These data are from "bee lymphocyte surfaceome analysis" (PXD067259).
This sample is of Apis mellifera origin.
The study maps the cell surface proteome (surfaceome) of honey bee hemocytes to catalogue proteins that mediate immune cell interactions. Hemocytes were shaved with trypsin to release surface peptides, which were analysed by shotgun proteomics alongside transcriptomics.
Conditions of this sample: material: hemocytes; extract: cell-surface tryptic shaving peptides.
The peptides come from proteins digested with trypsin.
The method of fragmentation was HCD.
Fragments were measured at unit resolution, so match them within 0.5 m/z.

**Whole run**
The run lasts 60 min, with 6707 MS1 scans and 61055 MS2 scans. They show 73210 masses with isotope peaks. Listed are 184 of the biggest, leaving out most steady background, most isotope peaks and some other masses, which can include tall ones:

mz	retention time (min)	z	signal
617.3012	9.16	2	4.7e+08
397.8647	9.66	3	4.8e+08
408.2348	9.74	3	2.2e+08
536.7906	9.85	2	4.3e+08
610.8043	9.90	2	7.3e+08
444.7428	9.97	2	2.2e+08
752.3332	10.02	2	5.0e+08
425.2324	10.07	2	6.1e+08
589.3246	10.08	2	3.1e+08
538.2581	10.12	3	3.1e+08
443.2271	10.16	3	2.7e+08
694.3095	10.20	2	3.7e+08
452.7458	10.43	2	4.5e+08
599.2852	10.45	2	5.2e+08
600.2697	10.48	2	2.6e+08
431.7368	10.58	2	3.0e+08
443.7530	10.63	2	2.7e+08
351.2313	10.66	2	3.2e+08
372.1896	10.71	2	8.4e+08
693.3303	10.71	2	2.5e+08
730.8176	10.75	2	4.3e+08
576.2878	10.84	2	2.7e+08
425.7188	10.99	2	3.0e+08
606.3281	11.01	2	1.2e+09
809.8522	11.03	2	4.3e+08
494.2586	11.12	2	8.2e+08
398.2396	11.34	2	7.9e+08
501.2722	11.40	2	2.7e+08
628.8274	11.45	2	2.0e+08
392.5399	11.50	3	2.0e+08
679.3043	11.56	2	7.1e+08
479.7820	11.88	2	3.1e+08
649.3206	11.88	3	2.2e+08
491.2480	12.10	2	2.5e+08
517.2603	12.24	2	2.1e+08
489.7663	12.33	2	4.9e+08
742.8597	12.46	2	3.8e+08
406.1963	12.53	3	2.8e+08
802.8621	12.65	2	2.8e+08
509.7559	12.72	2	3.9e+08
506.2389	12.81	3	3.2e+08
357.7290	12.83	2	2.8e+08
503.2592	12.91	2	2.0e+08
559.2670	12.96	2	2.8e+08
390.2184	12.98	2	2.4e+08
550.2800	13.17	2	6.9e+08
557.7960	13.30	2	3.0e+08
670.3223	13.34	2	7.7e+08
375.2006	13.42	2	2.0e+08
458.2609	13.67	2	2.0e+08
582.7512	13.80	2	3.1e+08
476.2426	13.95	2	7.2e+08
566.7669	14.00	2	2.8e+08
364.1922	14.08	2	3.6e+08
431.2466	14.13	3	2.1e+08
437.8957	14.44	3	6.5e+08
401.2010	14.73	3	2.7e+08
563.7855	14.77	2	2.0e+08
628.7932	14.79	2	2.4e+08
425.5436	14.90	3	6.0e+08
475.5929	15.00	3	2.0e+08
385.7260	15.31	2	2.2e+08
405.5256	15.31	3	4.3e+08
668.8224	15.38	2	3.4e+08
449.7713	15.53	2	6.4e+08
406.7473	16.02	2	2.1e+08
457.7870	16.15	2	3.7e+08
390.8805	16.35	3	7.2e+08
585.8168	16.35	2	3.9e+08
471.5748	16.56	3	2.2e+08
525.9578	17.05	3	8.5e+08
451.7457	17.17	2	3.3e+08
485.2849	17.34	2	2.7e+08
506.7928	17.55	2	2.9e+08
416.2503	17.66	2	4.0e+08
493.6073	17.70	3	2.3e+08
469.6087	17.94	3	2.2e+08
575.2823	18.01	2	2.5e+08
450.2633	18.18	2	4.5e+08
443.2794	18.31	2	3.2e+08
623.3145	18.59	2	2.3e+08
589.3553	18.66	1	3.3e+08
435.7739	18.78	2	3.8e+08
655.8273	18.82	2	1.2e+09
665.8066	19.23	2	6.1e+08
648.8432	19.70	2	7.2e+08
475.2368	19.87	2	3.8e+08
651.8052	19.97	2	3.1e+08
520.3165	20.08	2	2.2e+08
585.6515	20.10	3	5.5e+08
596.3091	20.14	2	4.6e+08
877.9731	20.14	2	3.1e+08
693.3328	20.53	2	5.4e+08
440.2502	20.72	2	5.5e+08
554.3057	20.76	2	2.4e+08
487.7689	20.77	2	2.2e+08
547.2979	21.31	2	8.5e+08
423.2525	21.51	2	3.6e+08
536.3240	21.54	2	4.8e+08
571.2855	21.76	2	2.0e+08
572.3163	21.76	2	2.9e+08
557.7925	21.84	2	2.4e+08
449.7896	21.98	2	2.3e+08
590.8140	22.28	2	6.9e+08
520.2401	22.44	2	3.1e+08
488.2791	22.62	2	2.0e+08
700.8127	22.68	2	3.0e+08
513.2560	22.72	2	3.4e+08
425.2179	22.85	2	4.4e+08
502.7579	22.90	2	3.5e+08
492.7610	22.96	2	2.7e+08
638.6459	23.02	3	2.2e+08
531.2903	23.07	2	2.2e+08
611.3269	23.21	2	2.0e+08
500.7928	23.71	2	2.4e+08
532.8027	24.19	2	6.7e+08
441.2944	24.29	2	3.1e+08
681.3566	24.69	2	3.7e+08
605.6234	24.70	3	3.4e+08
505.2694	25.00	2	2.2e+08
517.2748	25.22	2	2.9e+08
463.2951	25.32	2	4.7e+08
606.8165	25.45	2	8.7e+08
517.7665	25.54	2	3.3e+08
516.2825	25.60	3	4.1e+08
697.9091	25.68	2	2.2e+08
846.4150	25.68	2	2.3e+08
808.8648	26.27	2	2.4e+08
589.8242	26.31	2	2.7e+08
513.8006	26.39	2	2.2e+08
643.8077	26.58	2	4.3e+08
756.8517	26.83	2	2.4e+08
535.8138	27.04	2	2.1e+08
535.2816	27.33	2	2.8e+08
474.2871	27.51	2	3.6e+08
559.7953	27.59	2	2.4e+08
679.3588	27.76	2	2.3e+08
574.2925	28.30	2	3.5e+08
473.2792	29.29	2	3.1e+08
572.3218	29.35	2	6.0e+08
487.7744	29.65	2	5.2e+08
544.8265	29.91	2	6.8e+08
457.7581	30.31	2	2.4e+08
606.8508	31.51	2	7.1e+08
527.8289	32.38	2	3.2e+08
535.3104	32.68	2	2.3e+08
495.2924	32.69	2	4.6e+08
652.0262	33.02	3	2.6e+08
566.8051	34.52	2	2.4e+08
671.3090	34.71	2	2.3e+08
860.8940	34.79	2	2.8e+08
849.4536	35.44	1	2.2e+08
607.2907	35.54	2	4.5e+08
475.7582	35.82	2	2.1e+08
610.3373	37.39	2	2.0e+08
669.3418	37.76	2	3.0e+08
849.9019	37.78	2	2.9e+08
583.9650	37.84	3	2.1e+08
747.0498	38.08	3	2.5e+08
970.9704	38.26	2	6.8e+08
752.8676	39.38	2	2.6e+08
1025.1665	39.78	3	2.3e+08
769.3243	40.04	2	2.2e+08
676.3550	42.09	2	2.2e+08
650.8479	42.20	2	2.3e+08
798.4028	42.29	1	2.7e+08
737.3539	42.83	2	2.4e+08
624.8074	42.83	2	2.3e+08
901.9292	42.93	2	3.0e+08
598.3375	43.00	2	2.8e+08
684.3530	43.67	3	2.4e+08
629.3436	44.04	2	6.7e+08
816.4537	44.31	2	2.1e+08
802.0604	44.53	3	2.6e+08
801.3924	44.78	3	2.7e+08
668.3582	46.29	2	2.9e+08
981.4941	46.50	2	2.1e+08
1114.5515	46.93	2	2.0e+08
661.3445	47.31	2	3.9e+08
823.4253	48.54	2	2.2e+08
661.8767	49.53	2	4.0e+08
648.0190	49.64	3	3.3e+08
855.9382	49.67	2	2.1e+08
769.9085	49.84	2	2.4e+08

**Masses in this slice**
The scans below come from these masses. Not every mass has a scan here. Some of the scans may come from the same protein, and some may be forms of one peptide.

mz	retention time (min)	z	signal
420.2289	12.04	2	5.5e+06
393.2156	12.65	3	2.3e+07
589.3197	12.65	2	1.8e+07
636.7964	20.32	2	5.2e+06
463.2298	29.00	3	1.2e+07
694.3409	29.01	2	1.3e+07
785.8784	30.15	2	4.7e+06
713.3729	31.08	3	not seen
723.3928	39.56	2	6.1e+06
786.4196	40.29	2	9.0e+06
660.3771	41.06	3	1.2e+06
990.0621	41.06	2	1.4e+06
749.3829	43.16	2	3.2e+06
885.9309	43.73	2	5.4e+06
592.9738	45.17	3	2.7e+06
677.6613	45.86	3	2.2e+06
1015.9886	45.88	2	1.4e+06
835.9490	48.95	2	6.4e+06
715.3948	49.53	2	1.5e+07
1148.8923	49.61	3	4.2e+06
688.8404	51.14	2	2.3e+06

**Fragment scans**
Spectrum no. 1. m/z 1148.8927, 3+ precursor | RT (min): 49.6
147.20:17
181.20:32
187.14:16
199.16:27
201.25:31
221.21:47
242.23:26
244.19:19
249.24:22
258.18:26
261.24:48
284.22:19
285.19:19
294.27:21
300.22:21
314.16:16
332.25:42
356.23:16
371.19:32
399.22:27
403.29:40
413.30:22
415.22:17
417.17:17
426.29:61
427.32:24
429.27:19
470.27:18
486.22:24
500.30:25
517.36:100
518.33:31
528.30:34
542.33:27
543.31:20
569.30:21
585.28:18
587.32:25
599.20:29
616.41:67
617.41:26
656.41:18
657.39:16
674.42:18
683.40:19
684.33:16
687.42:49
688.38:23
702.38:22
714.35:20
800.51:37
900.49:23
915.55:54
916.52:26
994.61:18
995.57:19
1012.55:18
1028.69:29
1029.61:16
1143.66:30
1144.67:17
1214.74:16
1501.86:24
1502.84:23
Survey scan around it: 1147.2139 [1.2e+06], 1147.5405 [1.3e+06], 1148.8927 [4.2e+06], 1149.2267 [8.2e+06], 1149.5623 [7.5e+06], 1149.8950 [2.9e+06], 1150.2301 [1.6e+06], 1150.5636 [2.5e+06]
Annotated peaks: [(147.20, "y(1)"), (221.21, "a(2)"), (244.19, "y(2)-17"), (249.24, "b(2)"), (261.24, "y(2)"), (314.16, "y(3)-18"), (332.25, "y(3)"), (403.29, "y(4)"), (429.27, "b(4)-18"), (500.30, "y(5)-17"), (517.36, "y(5)"), (518.33, "y(5) isotope"), (542.33, "b(5)-18"), (616.41, "y(6)"), (617.41, "y(6) isotope"), (656.41, "b(6)-18"), (674.42, "b(6)"), (687.42, "y(7)"), (688.38, "y(7) isotope"), (800.51, "y(8)"), (915.55, "y(9)"), (916.52, "y(9) isotope"), (1012.55, "b(10)-18"), (1028.69, "y(10)"), (1029.61, "y(10) isotope"), (1143.66, "y(11)"), (1144.67, "y(11) isotope"), (1214.74, "y(12)"), (1501.86, "y(15)"), (1502.84, "y(15) isotope")]
Top hit: TFPTINPTTGETIAEIQEGDDADIDLAVNAANK (prob. 0.90)
Source protein: Aldehyde dehydrogenase, mitochondrial (550687, A0A7M7R7A7)

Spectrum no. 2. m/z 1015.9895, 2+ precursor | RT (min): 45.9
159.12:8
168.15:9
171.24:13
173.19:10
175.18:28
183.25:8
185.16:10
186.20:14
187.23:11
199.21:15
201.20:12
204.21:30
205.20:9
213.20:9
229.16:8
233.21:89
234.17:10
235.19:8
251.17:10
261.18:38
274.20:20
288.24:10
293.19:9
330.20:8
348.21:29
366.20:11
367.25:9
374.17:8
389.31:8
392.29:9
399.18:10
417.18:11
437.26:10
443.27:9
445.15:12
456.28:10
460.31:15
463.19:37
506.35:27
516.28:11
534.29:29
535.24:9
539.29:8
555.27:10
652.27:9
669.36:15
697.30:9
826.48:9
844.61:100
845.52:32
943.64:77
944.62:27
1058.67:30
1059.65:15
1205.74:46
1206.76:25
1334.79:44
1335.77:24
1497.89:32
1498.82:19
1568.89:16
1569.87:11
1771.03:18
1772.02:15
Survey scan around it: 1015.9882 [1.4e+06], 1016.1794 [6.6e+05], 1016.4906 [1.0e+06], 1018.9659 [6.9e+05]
Annotated peaks: [(175.18, "y(1)"), (233.21, "a(2)"), (261.18, "b(2)"), (288.24, "y(2)"), (330.20, "b(3)-18"), (348.21, "b(3)"), (389.31, "y(3)"), (443.27, "y(4)-17"), (445.15, "b(4)-18"), (460.31, "y(4)"), (463.19, "b(4)"), (506.35, "a(5)"), (516.28, "b(5)-18"), (534.29, "b(5)"), (535.24, "b(5) isotope"), (669.36, "a(6)"), (697.30, "b(6)"), (826.48, "b(7)"), (844.61, "y(8)"), (845.52, "y(8) isotope"), (943.64, "y(9)"), (944.62, "y(9) isotope"), (1058.67, "y(10)"), (1059.65, "y(10) isotope"), (1205.74, "y(11)"), (1206.76, "y(11) isotope"), (1334.79, "y(12)"), (1335.77, "y(12) isotope"), (1497.89, "y(13)"), (1498.82, "y(13) isotope"), (1568.89, "y(14)"), (1569.87, "y(14) isotope"), (1771.03, "y(16)"), (1772.02, "y(16) isotope")]
Top hit: PYSDAYEFDVPSSIATLR (prob. 0.99)
Source protein: Aldehyde dehydrogenase, mitochondrial (550687, A0A7M7R7A7)

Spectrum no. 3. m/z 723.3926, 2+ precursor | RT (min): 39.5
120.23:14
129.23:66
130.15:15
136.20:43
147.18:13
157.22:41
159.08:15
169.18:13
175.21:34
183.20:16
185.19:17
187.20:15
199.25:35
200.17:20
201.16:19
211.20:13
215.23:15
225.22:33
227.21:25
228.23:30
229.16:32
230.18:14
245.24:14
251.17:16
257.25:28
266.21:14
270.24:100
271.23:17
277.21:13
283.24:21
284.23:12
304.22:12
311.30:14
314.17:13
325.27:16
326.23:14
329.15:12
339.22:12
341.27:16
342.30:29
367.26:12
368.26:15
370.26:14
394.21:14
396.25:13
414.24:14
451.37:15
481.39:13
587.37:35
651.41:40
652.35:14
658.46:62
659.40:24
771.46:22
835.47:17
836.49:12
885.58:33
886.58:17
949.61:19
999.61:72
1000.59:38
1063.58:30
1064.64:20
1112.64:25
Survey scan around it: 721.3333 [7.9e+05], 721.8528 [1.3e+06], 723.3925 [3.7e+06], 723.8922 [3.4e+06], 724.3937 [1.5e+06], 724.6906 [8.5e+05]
Annotated peaks: [(129.23, "a(2)"), (157.22, "b(2) or y(1)-18"), (175.21, "y(1)"), (270.24, "b(3)"), (304.22, "y(2)"), (451.37, "y(3)"), (651.41, "y(5)"), (652.35, "y(5) isotope"), (835.47, "y(7)"), (949.61, "y(8)"), (1063.58, "y(9)"), (1064.64, "y(9) isotope")]
Top hit: GVLLNNLASLM(+15.99)ER (prob. 0.99)
Source protein: Aldehyde dehydrogenase, mitochondrial (550687, A0A7M7R7A7)

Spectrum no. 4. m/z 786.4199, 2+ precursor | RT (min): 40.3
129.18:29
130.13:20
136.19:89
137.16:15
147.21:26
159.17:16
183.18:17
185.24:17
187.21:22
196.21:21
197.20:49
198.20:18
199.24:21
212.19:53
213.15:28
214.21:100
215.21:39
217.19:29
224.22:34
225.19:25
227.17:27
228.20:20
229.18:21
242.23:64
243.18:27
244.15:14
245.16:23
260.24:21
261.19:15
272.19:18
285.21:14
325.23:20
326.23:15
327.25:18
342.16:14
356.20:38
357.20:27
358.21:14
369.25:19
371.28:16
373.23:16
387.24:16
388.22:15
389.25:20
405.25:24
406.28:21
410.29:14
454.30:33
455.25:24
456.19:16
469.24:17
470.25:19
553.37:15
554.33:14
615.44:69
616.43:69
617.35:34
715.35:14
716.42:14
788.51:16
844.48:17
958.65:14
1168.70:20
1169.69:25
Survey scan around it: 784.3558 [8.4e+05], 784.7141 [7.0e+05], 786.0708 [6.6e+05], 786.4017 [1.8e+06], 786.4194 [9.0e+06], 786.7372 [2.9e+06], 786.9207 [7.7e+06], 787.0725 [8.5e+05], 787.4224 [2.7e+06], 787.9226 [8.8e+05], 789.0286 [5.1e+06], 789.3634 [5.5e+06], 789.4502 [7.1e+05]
Annotated peaks: [(129.18, "y(1)-18"), (136.19, "imm Y"), (147.21, "y(1)"), (214.21, "a(2)"), (224.22, "b(2)-18"), (242.23, "b(2)"), (260.24, "y(2)"), (371.28, "y(3)-18"), (387.24, "b(3)-18"), (389.25, "y(3)"), (405.25, "b(3)"), (615.44, "y(5)"), (616.43, "b(5)"), (617.35, "b(5) isotope")]
Top hit: QLYPNLEVPEELK (prob. 0.99)
Source protein: Eukaryotic translation initiation factor 3 subunit E (551242, A0A7M7R7I8)

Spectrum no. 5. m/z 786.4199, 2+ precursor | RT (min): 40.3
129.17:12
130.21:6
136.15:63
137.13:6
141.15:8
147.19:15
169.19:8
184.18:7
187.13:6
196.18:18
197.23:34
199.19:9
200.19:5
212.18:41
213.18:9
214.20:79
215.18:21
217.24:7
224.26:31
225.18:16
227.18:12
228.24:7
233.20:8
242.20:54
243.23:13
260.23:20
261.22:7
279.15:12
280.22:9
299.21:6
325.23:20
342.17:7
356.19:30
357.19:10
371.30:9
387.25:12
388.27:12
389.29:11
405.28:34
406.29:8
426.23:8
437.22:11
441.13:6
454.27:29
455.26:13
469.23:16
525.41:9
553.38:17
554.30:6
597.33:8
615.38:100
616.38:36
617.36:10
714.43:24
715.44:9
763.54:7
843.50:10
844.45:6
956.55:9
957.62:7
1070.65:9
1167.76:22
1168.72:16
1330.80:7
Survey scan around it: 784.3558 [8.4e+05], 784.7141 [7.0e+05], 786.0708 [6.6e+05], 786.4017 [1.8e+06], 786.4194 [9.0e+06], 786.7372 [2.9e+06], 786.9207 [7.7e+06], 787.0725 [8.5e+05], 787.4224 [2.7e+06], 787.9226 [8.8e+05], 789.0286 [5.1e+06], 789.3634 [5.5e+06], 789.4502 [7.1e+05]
The same precursor as scan 4 and at about the same time. The peaks in common include scan 4's b(2), b(3), y(1), y(2), y(3) and y(5).
Annotated peaks: [(129.17, "y(1)-18"), (136.15, "imm Y"), (147.19, "y(1)"), (214.20, "a(2)"), (224.26, "b(2)-18"), (242.20, "b(2)"), (260.23, "y(2)"), (371.30, "y(3)-18"), (387.25, "b(3)-18"), (388.27, "b(3)-17"), (389.29, "y(3)"), (405.28, "b(3)"), (406.29, "b(3) isotope"), (597.33, "y(5)-18"), (615.38, "y(5)"), (714.43, "y(6)"), (715.44, "y(6) isotope"), (843.50, "y(7)"), (844.45, "y(7) isotope"), (956.55, "y(8)"), (1070.65, "y(9)"), (1167.76, "y(10)"), (1168.72, "y(10) isotope"), (1330.80, "y(11)")]
Top hit: QLYPNLEVPEELK (prob. 0.99)
Source protein: Eukaryotic translation initiation factor 3 subunit E (551242, A0A7M7R7I8)

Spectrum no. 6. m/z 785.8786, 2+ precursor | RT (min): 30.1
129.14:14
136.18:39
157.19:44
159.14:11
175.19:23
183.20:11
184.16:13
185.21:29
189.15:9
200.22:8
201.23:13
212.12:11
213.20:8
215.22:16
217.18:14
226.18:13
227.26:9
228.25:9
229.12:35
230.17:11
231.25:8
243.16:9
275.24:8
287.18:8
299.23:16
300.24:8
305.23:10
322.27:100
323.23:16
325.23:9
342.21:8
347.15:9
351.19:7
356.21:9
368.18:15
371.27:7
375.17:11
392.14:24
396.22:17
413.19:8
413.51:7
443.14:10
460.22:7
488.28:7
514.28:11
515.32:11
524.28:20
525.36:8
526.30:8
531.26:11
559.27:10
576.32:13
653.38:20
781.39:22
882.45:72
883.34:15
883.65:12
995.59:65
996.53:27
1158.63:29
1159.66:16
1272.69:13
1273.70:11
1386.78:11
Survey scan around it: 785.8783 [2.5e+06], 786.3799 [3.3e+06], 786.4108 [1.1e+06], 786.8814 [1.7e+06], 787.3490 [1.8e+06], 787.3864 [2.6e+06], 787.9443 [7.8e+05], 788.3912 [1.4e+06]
Annotated peaks: [(136.18, "imm Y"), (157.19, "a(2) or y(1)-18"), (175.19, "y(1)"), (185.21, "b(2)"), (299.23, "b(3)"), (305.23, "y(2)-17"), (322.27, "y(2)"), (396.22, "b(4)-17"), (413.19, "b(4)"), (524.28, "y(4)"), (525.36, "y(4) isotope"), (559.27, "b(5)-17"), (576.32, "b(5)"), (653.38, "y(5)"), (781.39, "y(6)"), (882.45, "y(7)"), (883.34, "y(7) isotope"), (995.59, "y(8)"), (996.53, "y(8) isotope"), (1158.63, "y(9)"), (1159.66, "y(9) isotope"), (1272.69, "y(10)"), (1273.70, "y(10) isotope"), (1386.78, "y(11)")]
Top hit: ALNNYLTQESDFR (prob. 0.99)
Source protein: Eukaryotic translation initiation factor 3 subunit E (551242, A0A7M7R7I8)

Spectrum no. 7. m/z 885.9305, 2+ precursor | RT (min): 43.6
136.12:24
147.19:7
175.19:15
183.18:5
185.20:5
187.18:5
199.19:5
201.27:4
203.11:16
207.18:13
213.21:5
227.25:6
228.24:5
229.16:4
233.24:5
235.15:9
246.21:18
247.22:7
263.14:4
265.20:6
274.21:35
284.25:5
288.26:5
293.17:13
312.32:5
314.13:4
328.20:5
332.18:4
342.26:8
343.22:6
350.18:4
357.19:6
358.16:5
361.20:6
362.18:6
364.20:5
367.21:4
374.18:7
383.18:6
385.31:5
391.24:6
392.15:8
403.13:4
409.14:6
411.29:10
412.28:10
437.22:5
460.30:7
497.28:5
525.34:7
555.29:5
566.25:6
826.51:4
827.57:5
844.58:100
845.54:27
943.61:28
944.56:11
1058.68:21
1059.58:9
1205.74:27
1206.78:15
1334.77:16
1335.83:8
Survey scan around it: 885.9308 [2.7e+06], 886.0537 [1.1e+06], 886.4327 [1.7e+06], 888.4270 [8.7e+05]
Compared with scan 2, this peptide measures about 260.12 Da lighter. Recurring here: that scan's y(1), y(2), y(4), y(8), y(9), y(10), y(11) and y(12). Shifted by that mass: that scan's b(4) to 203.11 (b(2) here), b(5) to 274.21 (b(3) here), b(6) to 437.22 (b(4) here), b(7) to 566.25 (b(5) here).
Annotated peaks: [(136.12, "imm Y"), (175.19, "y(1)"), (185.20, "b(2)-18"), (203.11, "b(2)"), (246.21, "a(3)"), (274.21, "b(3)"), (288.26, "y(2)"), (409.14, "a(4)"), (437.22, "b(4)"), (460.30, "y(4)"), (566.25, "b(5)"), (826.51, "y(8)-18"), (827.57, "y(8)-17"), (844.58, "y(8)"), (845.54, "y(8) isotope"), (943.61, "y(9)"), (944.56, "y(9) isotope"), (1058.68, "y(10)"), (1059.58, "y(10) isotope"), (1205.74, "y(11)"), (1206.78, "y(11) isotope"), (1334.77, "y(12)"), (1335.83, "y(12) isotope")]
Top hit: SDAYEFDVPSSIATLR (prob. 0.99)
Source protein: Aldehyde dehydrogenase, mitochondrial (550687, A0A7M7R7A7)

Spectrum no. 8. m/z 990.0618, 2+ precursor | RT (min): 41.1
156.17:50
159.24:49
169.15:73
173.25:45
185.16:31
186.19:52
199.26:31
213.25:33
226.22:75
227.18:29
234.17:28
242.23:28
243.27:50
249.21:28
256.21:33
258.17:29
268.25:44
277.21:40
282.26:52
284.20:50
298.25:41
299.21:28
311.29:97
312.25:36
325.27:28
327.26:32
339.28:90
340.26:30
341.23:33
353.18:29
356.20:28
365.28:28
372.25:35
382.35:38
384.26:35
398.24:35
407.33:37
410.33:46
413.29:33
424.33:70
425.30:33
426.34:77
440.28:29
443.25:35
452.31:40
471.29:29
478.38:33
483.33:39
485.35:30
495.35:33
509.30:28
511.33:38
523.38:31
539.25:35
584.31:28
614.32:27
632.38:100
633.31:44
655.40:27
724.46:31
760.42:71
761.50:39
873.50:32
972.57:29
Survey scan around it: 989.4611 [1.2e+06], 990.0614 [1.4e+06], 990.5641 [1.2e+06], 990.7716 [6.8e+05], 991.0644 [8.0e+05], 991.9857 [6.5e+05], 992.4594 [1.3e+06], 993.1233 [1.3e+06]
Annotated peaks: [(268.25, "b(3)"), (339.28, "b(4)"), (452.31, "b(5)"), (523.38, "b(6)"), (614.32, "y(6)-18"), (632.38, "y(6)"), (633.31, "y(6) isotope"), (760.42, "y(7)"), (761.50, "y(7) isotope"), (873.50, "y(8)"), (972.57, "y(9)")]
Top hit: LGPALATGNVIVLKPAEQTS (prob. 0.90)
Source protein: Aldehyde dehydrogenase, mitochondrial (550687, A0A7M7R7A7)

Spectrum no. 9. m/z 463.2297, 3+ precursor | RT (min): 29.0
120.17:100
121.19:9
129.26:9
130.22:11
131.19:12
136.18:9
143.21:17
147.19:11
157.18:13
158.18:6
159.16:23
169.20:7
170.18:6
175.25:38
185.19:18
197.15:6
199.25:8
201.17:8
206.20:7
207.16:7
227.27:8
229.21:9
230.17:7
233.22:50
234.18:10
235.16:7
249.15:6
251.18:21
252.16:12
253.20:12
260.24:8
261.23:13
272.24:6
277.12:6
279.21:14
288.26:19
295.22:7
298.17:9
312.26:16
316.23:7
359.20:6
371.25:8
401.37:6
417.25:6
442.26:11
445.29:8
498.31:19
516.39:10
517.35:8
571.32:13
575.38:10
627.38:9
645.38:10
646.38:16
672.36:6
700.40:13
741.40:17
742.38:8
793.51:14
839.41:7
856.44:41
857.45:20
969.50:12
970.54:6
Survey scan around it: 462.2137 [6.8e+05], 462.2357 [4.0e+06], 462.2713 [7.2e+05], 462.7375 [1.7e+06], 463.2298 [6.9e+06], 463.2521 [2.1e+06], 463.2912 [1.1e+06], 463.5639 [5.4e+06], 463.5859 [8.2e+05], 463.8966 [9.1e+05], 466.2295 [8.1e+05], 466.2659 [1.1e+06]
Annotated peaks: [(120.17, "imm F"), (131.19, "a(2)"), (175.25, "y(1)"), (272.24, "b(3)"), (295.22, "y(2)-17"), (312.26, "y(2)"), (371.25, "y(5)^2+"), (401.37, "b(4)-18"), (498.31, "y(3)"), (627.38, "y(4)"), (741.40, "y(5)"), (742.38, "y(5) isotope"), (839.41, "y(6)-17"), (856.44, "y(6)"), (857.45, "y(6) isotope"), (969.50, "y(7)"), (970.54, "y(7) isotope")]
Top hit: TGIFIDNEWHR (prob. 0.99)
Source protein: Aldehyde dehydrogenase, mitochondrial (550687, A0A7M7R7A7)

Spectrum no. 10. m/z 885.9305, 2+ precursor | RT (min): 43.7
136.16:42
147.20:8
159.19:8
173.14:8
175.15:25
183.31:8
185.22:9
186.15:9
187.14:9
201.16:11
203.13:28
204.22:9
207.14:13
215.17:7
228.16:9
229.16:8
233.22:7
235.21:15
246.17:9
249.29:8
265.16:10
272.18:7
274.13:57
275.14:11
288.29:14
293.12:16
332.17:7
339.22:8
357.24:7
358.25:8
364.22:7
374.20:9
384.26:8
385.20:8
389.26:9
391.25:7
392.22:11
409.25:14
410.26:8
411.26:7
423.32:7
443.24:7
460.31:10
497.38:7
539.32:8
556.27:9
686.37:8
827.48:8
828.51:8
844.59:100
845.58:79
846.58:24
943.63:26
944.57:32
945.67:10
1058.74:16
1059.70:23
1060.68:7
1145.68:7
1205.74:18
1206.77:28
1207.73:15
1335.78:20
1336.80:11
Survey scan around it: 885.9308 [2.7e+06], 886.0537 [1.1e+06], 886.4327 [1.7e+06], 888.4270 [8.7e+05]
Same precursor as scan 7 and at about the same time. The peaks in common include that scan's b(2), b(3), y(2), y(4), y(8), y(9), y(10) and y(11).
Annotated peaks: [(136.16, "imm Y"), (175.15, "y(1) or a(2)"), (185.22, "b(2)-18"), (203.13, "b(2)"), (246.17, "a(3)"), (274.13, "b(3)"), (288.29, "y(2)"), (389.26, "y(3)"), (409.25, "a(4)"), (443.24, "y(4)-17"), (460.31, "y(4)"), (827.48, "y(8)-17"), (844.59, "y(8)"), (943.63, "y(9)"), (1058.74, "y(10)"), (1205.74, "y(11)")]
Top hit: SDAYEFDVPSSIATLR (prob. 0.99)
Source protein: Aldehyde dehydrogenase, mitochondrial (550687, A0A7M7R7A7)

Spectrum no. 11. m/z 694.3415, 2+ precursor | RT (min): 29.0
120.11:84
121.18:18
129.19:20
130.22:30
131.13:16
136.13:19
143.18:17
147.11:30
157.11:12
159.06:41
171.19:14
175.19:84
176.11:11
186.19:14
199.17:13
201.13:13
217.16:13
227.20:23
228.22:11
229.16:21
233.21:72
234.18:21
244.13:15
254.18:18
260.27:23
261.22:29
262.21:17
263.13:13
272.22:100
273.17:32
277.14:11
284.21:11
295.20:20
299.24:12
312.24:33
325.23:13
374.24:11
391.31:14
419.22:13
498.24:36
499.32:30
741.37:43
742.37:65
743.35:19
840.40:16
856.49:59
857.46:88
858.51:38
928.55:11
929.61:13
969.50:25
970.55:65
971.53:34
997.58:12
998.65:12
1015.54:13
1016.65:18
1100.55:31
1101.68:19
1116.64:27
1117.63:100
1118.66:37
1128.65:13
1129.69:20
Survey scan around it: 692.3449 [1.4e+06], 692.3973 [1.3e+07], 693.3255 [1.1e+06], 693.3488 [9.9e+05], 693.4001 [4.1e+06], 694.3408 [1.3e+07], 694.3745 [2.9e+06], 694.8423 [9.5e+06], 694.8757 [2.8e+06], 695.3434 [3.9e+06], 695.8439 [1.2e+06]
The same neutral mass as scan 9, in a different charge state and at about the same time. Shared peaks include scan 9's b(3), y(1), y(2), y(3), y(5), y(6) and y(7).
Annotated peaks: [(120.11, "imm F"), (157.11, "y(1)-18"), (175.19, "y(1)"), (244.13, "a(3)"), (254.18, "b(3)-18"), (272.22, "b(3)"), (295.20, "y(2)-17"), (312.24, "y(2)"), (391.31, "a(4)"), (419.22, "b(4)"), (498.24, "y(3)"), (741.37, "y(5)"), (856.49, "y(6)"), (969.50, "y(7)"), (1116.64, "y(8)")]
Top hit: TGIFIDNEWHR (prob. 0.99)
Source protein: Aldehyde dehydrogenase, mitochondrial (550687, A0A7M7R7A7)

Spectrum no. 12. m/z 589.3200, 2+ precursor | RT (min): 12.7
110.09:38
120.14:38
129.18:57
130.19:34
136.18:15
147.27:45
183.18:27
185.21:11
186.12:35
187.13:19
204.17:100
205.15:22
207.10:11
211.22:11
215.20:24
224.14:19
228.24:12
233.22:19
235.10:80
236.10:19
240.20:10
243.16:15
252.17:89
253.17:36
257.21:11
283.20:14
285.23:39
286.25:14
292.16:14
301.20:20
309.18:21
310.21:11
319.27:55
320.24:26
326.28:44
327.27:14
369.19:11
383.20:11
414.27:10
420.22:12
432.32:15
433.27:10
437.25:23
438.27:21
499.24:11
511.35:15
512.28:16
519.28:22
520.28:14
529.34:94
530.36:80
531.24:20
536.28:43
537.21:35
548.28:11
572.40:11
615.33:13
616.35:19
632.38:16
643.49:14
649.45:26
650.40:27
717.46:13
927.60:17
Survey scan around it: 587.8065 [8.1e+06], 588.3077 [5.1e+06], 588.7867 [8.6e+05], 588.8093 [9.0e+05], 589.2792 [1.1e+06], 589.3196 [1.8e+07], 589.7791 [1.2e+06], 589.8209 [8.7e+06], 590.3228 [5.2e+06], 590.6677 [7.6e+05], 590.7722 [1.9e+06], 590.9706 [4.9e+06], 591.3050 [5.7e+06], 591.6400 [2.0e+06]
Annotated peaks: [(110.09, "imm H"), (129.18, "y(1)-18"), (147.27, "y(1)"), (186.12, "y(2)-18"), (204.17, "y(2)"), (224.14, "a(2)"), (235.10, "b(2)-17"), (252.17, "b(2)"), (292.16, "b(3)-17"), (301.20, "y(3)-18"), (309.18, "b(3)"), (319.27, "y(3)"), (414.27, "y(4)-18"), (420.22, "b(4)-17"), (432.32, "y(4)"), (437.25, "b(4)"), (511.35, "y(5)-18"), (512.28, "y(5)-17"), (519.28, "b(5)-17"), (529.34, "y(5)"), (536.28, "b(5)"), (632.38, "b(6)-17"), (649.45, "b(6)")]
Top hit: NHGQVIPIDGK (prob. 0.99)
Source protein: Aldehyde dehydrogenase, mitochondrial (550687, A0A7M7R7A7)

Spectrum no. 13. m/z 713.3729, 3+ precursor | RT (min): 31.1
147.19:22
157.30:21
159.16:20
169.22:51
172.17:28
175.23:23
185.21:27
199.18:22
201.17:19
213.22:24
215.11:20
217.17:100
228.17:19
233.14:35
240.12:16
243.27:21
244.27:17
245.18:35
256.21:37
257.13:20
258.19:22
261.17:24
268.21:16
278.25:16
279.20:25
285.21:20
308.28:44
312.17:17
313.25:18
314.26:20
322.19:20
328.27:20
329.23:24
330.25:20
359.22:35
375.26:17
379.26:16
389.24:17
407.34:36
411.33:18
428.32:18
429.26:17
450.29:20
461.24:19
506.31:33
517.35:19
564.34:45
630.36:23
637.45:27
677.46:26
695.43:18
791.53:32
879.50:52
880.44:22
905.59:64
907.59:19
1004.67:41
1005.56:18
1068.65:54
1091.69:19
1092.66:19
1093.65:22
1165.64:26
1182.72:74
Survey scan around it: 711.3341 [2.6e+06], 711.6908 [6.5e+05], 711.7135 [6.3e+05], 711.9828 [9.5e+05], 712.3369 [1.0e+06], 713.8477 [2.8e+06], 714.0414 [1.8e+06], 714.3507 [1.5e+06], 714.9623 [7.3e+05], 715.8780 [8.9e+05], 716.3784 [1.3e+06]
Annotated peaks: [(147.19, "y(1)"), (258.19, "y(2)-18"), (308.28, "b(3)"), (375.26, "y(3)"), (389.24, "b(4)-18"), (407.34, "b(4)"), (506.31, "b(5)"), (630.36, "y(11)^2+"), (637.45, "b(6)"), (879.50, "b(9)"), (880.44, "b(9) isotope"), (907.59, "y(7)"), (1004.67, "y(8)"), (1005.56, "y(8) isotope"), (1091.69, "y(9)")]
Top hit: LGHVVMGGQPASPYQQLVEK (prob. 0.99)
Source protein: Eukaryotic translation initiation factor 3 subunit E (551242, A0A7M7R7I8)

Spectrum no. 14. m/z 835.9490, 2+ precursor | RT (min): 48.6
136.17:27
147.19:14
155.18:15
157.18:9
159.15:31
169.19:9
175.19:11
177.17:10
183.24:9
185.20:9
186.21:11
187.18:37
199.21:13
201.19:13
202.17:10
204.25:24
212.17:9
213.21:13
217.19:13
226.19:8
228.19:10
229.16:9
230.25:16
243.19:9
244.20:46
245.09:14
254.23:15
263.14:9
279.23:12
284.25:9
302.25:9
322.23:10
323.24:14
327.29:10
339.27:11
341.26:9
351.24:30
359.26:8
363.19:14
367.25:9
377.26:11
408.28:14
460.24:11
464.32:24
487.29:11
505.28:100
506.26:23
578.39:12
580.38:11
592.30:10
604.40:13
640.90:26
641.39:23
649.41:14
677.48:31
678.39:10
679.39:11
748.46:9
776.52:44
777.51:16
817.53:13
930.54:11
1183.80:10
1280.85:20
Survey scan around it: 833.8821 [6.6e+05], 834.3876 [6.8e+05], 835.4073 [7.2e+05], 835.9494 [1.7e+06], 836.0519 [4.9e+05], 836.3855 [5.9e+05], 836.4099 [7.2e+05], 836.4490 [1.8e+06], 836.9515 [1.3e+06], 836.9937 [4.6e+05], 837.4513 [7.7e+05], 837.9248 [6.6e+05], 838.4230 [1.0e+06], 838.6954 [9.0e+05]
Annotated peaks: [(147.19, "y(1)"), (159.15, "a(2)"), (169.19, "b(2)-18"), (186.21, "y(2)-18"), (187.18, "b(2)"), (204.25, "y(2)"), (226.19, "b(3)-18"), (244.20, "b(3)"), (351.24, "y(3)"), (363.19, "a(4)"), (408.28, "y(4)"), (460.24, "a(5)"), (487.29, "y(5)-18"), (505.28, "y(5)"), (506.26, "y(5) isotope"), (604.40, "y(6)"), (817.53, "y(8)"), (930.54, "y(9)"), (1183.80, "y(12)"), (1280.85, "y(13)")]
Top hit: DAGFPPGVINVVPGFGK (prob. 0.99)
Source protein: Aldehyde dehydrogenase, mitochondrial (550687, A0A7M7R7A7)

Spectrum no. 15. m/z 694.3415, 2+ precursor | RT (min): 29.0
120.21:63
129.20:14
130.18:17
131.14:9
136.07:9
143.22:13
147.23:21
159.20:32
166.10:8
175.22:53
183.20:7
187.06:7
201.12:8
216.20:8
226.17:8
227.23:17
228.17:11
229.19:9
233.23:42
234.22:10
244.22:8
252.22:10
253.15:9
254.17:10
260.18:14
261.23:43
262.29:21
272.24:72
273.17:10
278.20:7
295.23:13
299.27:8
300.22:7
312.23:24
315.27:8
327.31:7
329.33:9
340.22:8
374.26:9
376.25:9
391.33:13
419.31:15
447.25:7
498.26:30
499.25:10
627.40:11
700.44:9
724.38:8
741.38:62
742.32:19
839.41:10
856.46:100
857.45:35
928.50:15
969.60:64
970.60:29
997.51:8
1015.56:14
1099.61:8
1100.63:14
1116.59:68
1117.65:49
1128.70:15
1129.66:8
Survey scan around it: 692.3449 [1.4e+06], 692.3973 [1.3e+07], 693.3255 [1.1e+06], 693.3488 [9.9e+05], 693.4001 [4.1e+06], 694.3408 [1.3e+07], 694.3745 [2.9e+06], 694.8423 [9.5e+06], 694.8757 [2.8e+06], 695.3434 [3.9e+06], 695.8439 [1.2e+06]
The same precursor as scan 11 and at about the same time. Shared peaks include scan 11's b(4), y(1), y(2), y(3), y(5), y(6), y(7) and y(8).
Annotated peaks: [(120.21, "imm F"), (175.22, "y(1)"), (244.22, "a(3)"), (254.17, "b(3)-18"), (272.24, "b(3)"), (295.23, "y(2)-17"), (312.23, "y(2)"), (391.33, "a(4)"), (419.31, "b(4)"), (498.26, "y(3)"), (499.25, "y(3) isotope"), (627.40, "y(4)"), (724.38, "y(5)-17"), (741.38, "y(5)"), (742.32, "y(5) isotope"), (839.41, "y(6)-17"), (856.46, "y(6)"), (857.45, "y(6) isotope"), (969.60, "y(7)"), (970.60, "y(7) isotope"), (1099.61, "y(8)-17"), (1116.59, "y(8)"), (1117.65, "y(8) isotope")]
Top hit: TGIFIDNEWHR (prob. 0.99)
Source protein: Aldehyde dehydrogenase, mitochondrial (550687, A0A7M7R7A7)

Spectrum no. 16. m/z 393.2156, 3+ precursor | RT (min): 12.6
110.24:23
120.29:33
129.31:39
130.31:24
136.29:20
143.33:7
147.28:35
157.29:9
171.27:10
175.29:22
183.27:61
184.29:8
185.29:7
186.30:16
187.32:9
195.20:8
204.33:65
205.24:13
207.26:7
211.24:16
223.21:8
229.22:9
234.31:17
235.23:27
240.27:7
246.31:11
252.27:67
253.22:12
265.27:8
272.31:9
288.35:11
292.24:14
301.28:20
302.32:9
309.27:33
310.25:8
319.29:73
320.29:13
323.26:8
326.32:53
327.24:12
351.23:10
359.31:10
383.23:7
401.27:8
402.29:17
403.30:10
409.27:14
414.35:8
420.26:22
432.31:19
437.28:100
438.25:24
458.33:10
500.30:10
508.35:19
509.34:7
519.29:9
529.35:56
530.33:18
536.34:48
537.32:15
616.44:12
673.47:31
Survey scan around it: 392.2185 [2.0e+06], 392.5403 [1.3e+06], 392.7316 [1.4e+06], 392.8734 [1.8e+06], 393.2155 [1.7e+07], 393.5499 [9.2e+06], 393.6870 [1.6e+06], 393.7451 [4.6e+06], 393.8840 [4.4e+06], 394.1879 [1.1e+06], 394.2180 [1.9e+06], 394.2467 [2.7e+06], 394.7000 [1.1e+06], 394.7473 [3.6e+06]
Same neutral mass as scan 12, in a different charge state and at about the same time. Shared peaks include scan 12's b(3), b(4), b(5), y(1), y(2), y(3), y(4) and y(5).
Annotated peaks: [(110.24, "imm H"), (129.31, "y(1)-18"), (147.28, "y(1)"), (204.33, "y(2)"), (235.23, "b(2)-17"), (252.27, "b(2)"), (265.27, "y(5)^2+"), (292.24, "b(3)-17"), (301.28, "y(3)-18"), (309.27, "b(3)"), (319.29, "y(3)"), (409.27, "a(4)"), (414.35, "y(4)-18"), (420.26, "b(4)-17"), (432.31, "y(4)"), (437.28, "b(4)"), (438.25, "b(4) isotope"), (529.35, "y(5)"), (530.33, "y(5) isotope"), (536.34, "b(5)"), (537.32, "b(5) isotope")]
Top hit: NHGQVIPIDGK (prob. 0.99)
Source protein: Aldehyde dehydrogenase, mitochondrial (550687, A0A7M7R7A7)

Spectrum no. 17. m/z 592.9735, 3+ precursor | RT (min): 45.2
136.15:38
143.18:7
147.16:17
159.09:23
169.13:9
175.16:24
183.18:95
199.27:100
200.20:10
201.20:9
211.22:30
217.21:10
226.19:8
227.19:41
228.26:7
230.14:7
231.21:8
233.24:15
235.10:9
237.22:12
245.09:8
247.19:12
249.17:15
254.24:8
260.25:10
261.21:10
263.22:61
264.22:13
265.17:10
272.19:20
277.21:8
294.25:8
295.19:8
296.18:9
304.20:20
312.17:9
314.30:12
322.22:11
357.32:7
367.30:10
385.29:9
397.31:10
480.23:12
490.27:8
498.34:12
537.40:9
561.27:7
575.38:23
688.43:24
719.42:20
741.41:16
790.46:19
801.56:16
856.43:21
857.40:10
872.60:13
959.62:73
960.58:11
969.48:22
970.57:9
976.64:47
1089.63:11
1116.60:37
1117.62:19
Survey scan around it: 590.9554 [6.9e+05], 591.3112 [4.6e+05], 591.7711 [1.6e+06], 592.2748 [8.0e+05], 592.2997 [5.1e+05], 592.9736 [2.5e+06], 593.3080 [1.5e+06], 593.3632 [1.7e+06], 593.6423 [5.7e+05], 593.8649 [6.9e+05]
Compared with scan 11, the neutral mass is about 389.23 Da heavier. Shared peaks include that scan's y(1), y(2), y(3), y(5), y(6), y(7) and y(8).
Annotated peaks: [(136.15, "imm Y"), (159.09, "imm W"), (175.16, "y(1)"), (199.27, "a(2)"), (227.19, "b(2)"), (294.25, "y(2)-18"), (295.19, "y(2)-17"), (312.17, "y(2)"), (314.30, "y(4)^2+"), (498.34, "y(3)"), (741.41, "y(5)"), (790.46, "b(7)-18"), (856.43, "y(6)"), (857.40, "y(6) isotope"), (969.48, "y(7)"), (970.57, "y(7) isotope"), (1116.60, "y(8)"), (1117.62, "y(8) isotope")]
Top hit: ILYTGIFIDNEWHR (prob. 0.99)
Source protein: Aldehyde dehydrogenase, mitochondrial (550687, A0A7M7R7A7)

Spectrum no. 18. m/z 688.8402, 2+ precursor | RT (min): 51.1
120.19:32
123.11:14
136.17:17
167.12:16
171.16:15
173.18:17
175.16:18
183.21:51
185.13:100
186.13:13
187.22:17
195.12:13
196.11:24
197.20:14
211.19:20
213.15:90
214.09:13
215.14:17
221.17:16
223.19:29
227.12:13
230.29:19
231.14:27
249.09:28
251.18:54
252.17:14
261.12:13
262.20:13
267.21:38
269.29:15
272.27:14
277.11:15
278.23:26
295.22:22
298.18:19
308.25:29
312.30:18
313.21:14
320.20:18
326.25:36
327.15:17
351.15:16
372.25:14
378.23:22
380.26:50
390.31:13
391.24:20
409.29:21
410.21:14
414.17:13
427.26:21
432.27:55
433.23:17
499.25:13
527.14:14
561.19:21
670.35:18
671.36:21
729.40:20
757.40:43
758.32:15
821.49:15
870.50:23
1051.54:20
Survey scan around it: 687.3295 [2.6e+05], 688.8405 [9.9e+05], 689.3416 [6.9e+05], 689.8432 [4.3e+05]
Annotated peaks: [(120.19, "imm F"), (136.17, "imm Y"), (185.13, "a(2)"), (195.12, "b(2)-18"), (213.15, "b(2)"), (277.11, "y(2)-18"), (295.22, "y(2)"), (298.18, "a(3)"), (308.25, "b(3)-18"), (326.25, "b(3)"), (409.29, "b(4)-18"), (414.17, "y(3)-18"), (427.26, "b(4)"), (432.27, "y(3)"), (433.23, "y(3) isotope"), (561.19, "y(4)"), (821.49, "y(6)"), (1051.54, "y(8)")]
Top hit: DPITEFLEHLY (prob. 0.99)
Source protein: Eukaryotic translation initiation factor 3 subunit E (551242, A0A7M7R7I8)

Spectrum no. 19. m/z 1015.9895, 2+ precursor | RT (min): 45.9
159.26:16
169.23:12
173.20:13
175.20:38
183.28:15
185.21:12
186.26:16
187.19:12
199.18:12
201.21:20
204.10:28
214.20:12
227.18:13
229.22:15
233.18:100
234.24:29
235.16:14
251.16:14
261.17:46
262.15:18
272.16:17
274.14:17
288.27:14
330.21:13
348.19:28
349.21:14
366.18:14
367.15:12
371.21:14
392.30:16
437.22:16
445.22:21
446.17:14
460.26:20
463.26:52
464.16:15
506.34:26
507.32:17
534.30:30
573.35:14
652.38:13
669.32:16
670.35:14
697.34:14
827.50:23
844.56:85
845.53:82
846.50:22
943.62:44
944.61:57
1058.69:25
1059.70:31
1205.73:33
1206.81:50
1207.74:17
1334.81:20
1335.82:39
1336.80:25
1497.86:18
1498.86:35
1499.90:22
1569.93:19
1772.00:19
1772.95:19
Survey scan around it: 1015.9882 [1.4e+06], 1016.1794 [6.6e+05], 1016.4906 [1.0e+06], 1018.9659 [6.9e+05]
The same precursor as scan 2 and at about the same time. Shared peaks include scan 2's y(2), y(4), y(8), y(9), y(10), y(11), y(12) and y(13).
Annotated peaks: [(175.20, "y(1)"), (233.18, "a(2)"), (261.17, "b(2)"), (288.27, "y(2)"), (330.21, "b(3)-18"), (348.19, "b(3)"), (445.22, "b(4)-18"), (460.26, "y(4)"), (463.26, "b(4)"), (464.16, "b(4) isotope"), (506.34, "a(5)"), (534.30, "b(5)"), (573.35, "y(5)"), (669.32, "a(6)"), (697.34, "b(6)"), (827.50, "y(8)-17"), (844.56, "y(8)"), (943.62, "y(9)"), (1058.69, "y(10)"), (1205.73, "y(11)"), (1334.81, "y(12)"), (1497.86, "y(13)")]
Top hit: PYSDAYEFDVPSSIATLR (prob. 0.99)
Source protein: Aldehyde dehydrogenase, mitochondrial (550687, A0A7M7R7A7)

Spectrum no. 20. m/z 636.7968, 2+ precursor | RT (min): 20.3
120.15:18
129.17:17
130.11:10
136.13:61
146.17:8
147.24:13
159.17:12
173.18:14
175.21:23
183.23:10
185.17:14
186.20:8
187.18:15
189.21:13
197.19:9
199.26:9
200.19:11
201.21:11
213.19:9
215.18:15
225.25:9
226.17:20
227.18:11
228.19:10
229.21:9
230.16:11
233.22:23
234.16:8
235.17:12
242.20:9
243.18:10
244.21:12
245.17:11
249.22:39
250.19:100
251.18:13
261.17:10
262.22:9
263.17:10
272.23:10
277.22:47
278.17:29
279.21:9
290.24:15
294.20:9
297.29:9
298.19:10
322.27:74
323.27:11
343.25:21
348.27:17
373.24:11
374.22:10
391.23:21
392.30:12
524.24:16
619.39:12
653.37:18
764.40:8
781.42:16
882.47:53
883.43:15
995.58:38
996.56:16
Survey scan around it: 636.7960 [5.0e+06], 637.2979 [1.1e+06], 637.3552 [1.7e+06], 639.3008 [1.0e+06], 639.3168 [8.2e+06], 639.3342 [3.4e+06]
Against scan 6, the neutral mass is about 298.16 Da lighter. The peaks in common include scan 6's y(1), y(2), y(4), y(5), y(6), y(7) and y(8). Shifted by that mass: that scan's b(5) to 278.17 (b(2) here).
Annotated peaks: [(120.15, "imm F"), (136.13, "imm Y"), (175.21, "y(1)"), (250.19, "a(2)"), (261.17, "b(2)-17"), (278.17, "b(2)"), (322.27, "y(2)"), (373.24, "b(3)-18"), (391.23, "b(3)"), (524.24, "y(4)"), (653.37, "y(5)"), (764.40, "y(6)-17"), (781.42, "y(6)"), (882.47, "y(7)"), (883.43, "y(7) isotope"), (995.58, "y(8)"), (996.56, "y(8) isotope")]
Top hit: NYLTQESDFR (prob. 0.99)
Source protein: Eukaryotic translation initiation factor 3 subunit E (551242, A0A7M7R7I8)

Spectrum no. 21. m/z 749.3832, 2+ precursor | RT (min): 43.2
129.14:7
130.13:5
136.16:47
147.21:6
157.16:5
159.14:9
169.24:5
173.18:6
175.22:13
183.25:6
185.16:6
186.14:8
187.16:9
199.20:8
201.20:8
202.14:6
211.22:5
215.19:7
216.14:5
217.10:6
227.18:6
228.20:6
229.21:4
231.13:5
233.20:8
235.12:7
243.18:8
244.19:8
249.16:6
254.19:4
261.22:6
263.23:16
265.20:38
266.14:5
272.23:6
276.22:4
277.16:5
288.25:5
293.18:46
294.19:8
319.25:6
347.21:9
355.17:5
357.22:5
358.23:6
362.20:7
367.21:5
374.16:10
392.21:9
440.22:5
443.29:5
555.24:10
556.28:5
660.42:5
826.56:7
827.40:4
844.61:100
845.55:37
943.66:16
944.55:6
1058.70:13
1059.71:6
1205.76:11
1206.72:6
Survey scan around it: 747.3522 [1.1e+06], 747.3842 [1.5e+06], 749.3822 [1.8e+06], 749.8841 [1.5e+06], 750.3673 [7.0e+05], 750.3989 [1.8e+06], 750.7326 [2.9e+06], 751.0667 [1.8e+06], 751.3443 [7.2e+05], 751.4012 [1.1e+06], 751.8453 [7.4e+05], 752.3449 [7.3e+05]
Relative to scan 7, this peptide measures about 273.09 Da lighter. Recurring here: scan 7's y(1), y(2), y(8), y(9), y(10) and y(11). Moved by the same mass: scan 7's b(5) to 293.18 (b(2) here).
Annotated peaks: [(157.16, "y(1)-18"), (175.22, "y(1)"), (265.20, "a(2)"), (288.25, "y(2)"), (293.18, "b(2)"), (374.16, "y(7)^2+"), (440.22, "b(3)"), (443.29, "y(4)-17"), (555.24, "b(4)"), (556.28, "b(4) isotope"), (660.42, "y(6)"), (826.56, "y(8)-18"), (827.40, "y(8)-18 isotope"), (844.61, "y(8)"), (845.55, "y(8) isotope"), (943.66, "y(9)"), (944.55, "y(9) isotope"), (1058.70, "y(10)"), (1059.71, "y(10) isotope"), (1205.76, "y(11)"), (1206.72, "y(11) isotope")]
Top hit: YEFDVPSSIATLR (prob. 0.99)
Source protein: Aldehyde dehydrogenase, mitochondrial (550687, A0A7M7R7A7)

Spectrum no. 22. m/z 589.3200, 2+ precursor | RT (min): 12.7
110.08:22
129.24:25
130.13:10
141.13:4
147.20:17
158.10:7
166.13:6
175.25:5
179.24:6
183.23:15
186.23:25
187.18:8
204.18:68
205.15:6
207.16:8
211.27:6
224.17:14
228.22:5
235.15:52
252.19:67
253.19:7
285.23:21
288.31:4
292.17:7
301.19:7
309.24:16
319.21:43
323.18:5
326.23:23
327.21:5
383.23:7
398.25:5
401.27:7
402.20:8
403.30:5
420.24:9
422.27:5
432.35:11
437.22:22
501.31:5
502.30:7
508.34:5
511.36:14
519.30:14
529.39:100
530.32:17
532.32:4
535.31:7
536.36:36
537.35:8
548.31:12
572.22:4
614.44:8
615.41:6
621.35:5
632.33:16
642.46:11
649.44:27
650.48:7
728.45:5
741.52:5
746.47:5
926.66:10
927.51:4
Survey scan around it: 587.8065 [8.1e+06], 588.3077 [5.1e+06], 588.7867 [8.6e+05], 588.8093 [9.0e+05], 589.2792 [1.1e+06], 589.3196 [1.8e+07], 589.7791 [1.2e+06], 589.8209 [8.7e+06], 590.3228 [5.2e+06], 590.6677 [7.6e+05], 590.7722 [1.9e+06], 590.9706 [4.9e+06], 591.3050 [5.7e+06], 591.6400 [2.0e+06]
Same precursor as scan 12 and at about the same time. Shared peaks include that scan's b(4), b(5), b(6), y(1), y(2), y(3), y(4) and y(5).
Annotated peaks: [(110.08, "imm H"), (129.24, "y(1)-18"), (147.20, "y(1)"), (186.23, "y(2)-18"), (204.18, "y(2)"), (224.17, "a(2)"), (235.15, "b(2)-17"), (252.19, "b(2)"), (292.17, "b(3)-17"), (301.19, "y(3)-18"), (309.24, "b(3)"), (319.21, "y(3)"), (420.24, "b(4)-17"), (432.35, "y(4)"), (437.22, "b(4)"), (508.34, "a(5)"), (511.36, "y(5)-18"), (519.30, "b(5)-17"), (529.39, "y(5)"), (530.32, "y(5) isotope"), (536.36, "b(5)"), (537.35, "b(5) isotope"), (632.33, "b(6)-17"), (642.46, "y(6)"), (649.44, "b(6)"), (650.48, "b(6) isotope"), (728.45, "b(7)-18"), (741.52, "y(7)"), (746.47, "b(7)"), (926.66, "y(9)"), (927.51, "y(9) isotope")]
Top hit: NHGQVIPIDGK (prob. 0.99)
Source protein: Aldehyde dehydrogenase, mitochondrial (550687, A0A7M7R7A7)

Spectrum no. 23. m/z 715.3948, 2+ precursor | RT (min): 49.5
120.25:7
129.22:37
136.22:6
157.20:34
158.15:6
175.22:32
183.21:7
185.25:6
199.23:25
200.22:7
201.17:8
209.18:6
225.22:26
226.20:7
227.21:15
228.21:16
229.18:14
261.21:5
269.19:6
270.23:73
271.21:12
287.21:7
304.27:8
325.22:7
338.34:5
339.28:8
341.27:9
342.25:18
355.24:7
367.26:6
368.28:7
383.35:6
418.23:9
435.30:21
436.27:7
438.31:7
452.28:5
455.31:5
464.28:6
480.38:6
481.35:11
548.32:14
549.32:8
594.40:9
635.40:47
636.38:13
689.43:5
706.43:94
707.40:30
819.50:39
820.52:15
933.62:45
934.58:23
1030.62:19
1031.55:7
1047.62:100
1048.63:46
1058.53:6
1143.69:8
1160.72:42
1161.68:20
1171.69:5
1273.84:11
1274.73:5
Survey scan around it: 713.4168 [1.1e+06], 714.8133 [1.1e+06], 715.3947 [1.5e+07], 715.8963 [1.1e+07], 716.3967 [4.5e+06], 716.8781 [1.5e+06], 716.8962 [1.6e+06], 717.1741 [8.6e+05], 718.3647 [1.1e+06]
Against scan 3, this peptide measures about 16.00 Da lighter. The peaks in common include scan 3's b(3), y(1) and y(2). Moved by the same mass: scan 3's y(3) to 435.30, y(5) to 635.40, y(7) to 819.50, y(8) to 933.62, y(9) to 1047.62.
Annotated peaks: [(129.22, "a(2)"), (157.20, "b(2)"), (175.22, "y(1)"), (270.23, "b(3)"), (287.21, "y(2)-17"), (304.27, "y(2)"), (383.35, "b(4)"), (418.23, "y(3)-17"), (435.30, "y(3)"), (436.27, "y(3) isotope"), (480.38, "b(5)-17"), (548.32, "y(4)"), (594.40, "b(6)-17"), (635.40, "y(5)"), (636.38, "y(5) isotope"), (689.43, "y(6)-17"), (819.50, "y(7)"), (820.52, "y(7) isotope"), (933.62, "y(8)"), (934.58, "y(8) isotope"), (1030.62, "y(9)-17"), (1031.55, "y(9)-17 isotope"), (1047.62, "y(9)"), (1048.63, "y(9) isotope"), (1143.69, "y(10)-17"), (1160.72, "y(10)"), (1161.68, "y(10) isotope"), (1273.84, "y(11)"), (1274.73, "y(11) isotope")]
Top hit: GVLLNNLASLMER (prob. 0.99)
Source protein: Aldehyde dehydrogenase, mitochondrial (550687, A0A7M7R7A7)

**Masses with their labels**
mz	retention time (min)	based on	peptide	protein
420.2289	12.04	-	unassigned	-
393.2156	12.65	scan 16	NHGQVIPIDGK	Aldehyde dehydrogenase, mitochondrial (A0A7M7R7A7)
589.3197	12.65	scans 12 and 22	NHGQVIPIDGK	Aldehyde dehydrogenase, mitochondrial (A0A7M7R7A7)
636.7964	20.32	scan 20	NYLTQESDFR	Eukaryotic translation initiation factor 3 subunit E (A0A7M7R7I8)
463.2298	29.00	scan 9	TGIFIDNEWHR	Aldehyde dehydrogenase, mitochondrial (A0A7M7R7A7)
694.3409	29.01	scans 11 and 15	TGIFIDNEWHR	Aldehyde dehydrogenase, mitochondrial (A0A7M7R7A7)
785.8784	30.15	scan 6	ALNNYLTQESDFR	Eukaryotic translation initiation factor 3 subunit E (A0A7M7R7I8)
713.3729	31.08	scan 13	LGHVVMGGQPASPYQQLVEK	Eukaryotic translation initiation factor 3 subunit E (A0A7M7R7I8)
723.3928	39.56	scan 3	GVLLNNLASLM(+15.99)ER	Aldehyde dehydrogenase, mitochondrial (A0A7M7R7A7)
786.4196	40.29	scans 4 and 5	QLYPNLEVPEELK	Eukaryotic translation initiation factor 3 subunit E (A0A7M7R7I8)
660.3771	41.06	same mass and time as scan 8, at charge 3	LGPALATGNVIVLKPAEQTS	Aldehyde dehydrogenase, mitochondrial (A0A7M7R7A7)
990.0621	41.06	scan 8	LGPALATGNVIVLKPAEQTS	Aldehyde dehydrogenase, mitochondrial (A0A7M7R7A7)
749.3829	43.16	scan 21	YEFDVPSSIATLR	Aldehyde dehydrogenase, mitochondrial (A0A7M7R7A7)
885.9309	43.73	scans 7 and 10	SDAYEFDVPSSIATLR	Aldehyde dehydrogenase, mitochondrial (A0A7M7R7A7)
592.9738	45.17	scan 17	ILYTGIFIDNEWHR	Aldehyde dehydrogenase, mitochondrial (A0A7M7R7A7)
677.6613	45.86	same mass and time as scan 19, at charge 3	PYSDAYEFDVPSSIATLR	Aldehyde dehydrogenase, mitochondrial (A0A7M7R7A7)
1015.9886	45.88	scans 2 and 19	PYSDAYEFDVPSSIATLR	Aldehyde dehydrogenase, mitochondrial (A0A7M7R7A7)
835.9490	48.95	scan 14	DAGFPPGVINVVPGFGK	Aldehyde dehydrogenase, mitochondrial (A0A7M7R7A7)
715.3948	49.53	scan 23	GVLLNNLASLMER	Aldehyde dehydrogenase, mitochondrial (A0A7M7R7A7)
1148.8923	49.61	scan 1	TFPTINPTTGETIAEIQEGDDADIDLAVNAANK	Aldehyde dehydrogenase, mitochondrial (A0A7M7R7A7)
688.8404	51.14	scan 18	DPITEFLEHLY	Eukaryotic translation initiation factor 3 subunit E (A0A7M7R7I8)

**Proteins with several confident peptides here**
- Scans 1, 2, 3, 7, 8, 9, 10, 11, 12, 14, 15, 16, 17, 19, 21, 22 and 23: 10 peptides of Aldehyde dehydrogenase, mitochondrial (550687, A0A7M7R7A7). These scans cover residues 28-41, 47-79, 96-108, 124-141, 150-160, 190-209 and 221-237 of its 510 residues.
- Scans 4, 5, 6, 13, 18 and 20: 5 peptides of Eukaryotic translation initiation factor 3 subunit E (551242, A0A7M7R7I8). These scans cover residues 60-72, 113-125, 288-298 and 386-405 of its 440 residues.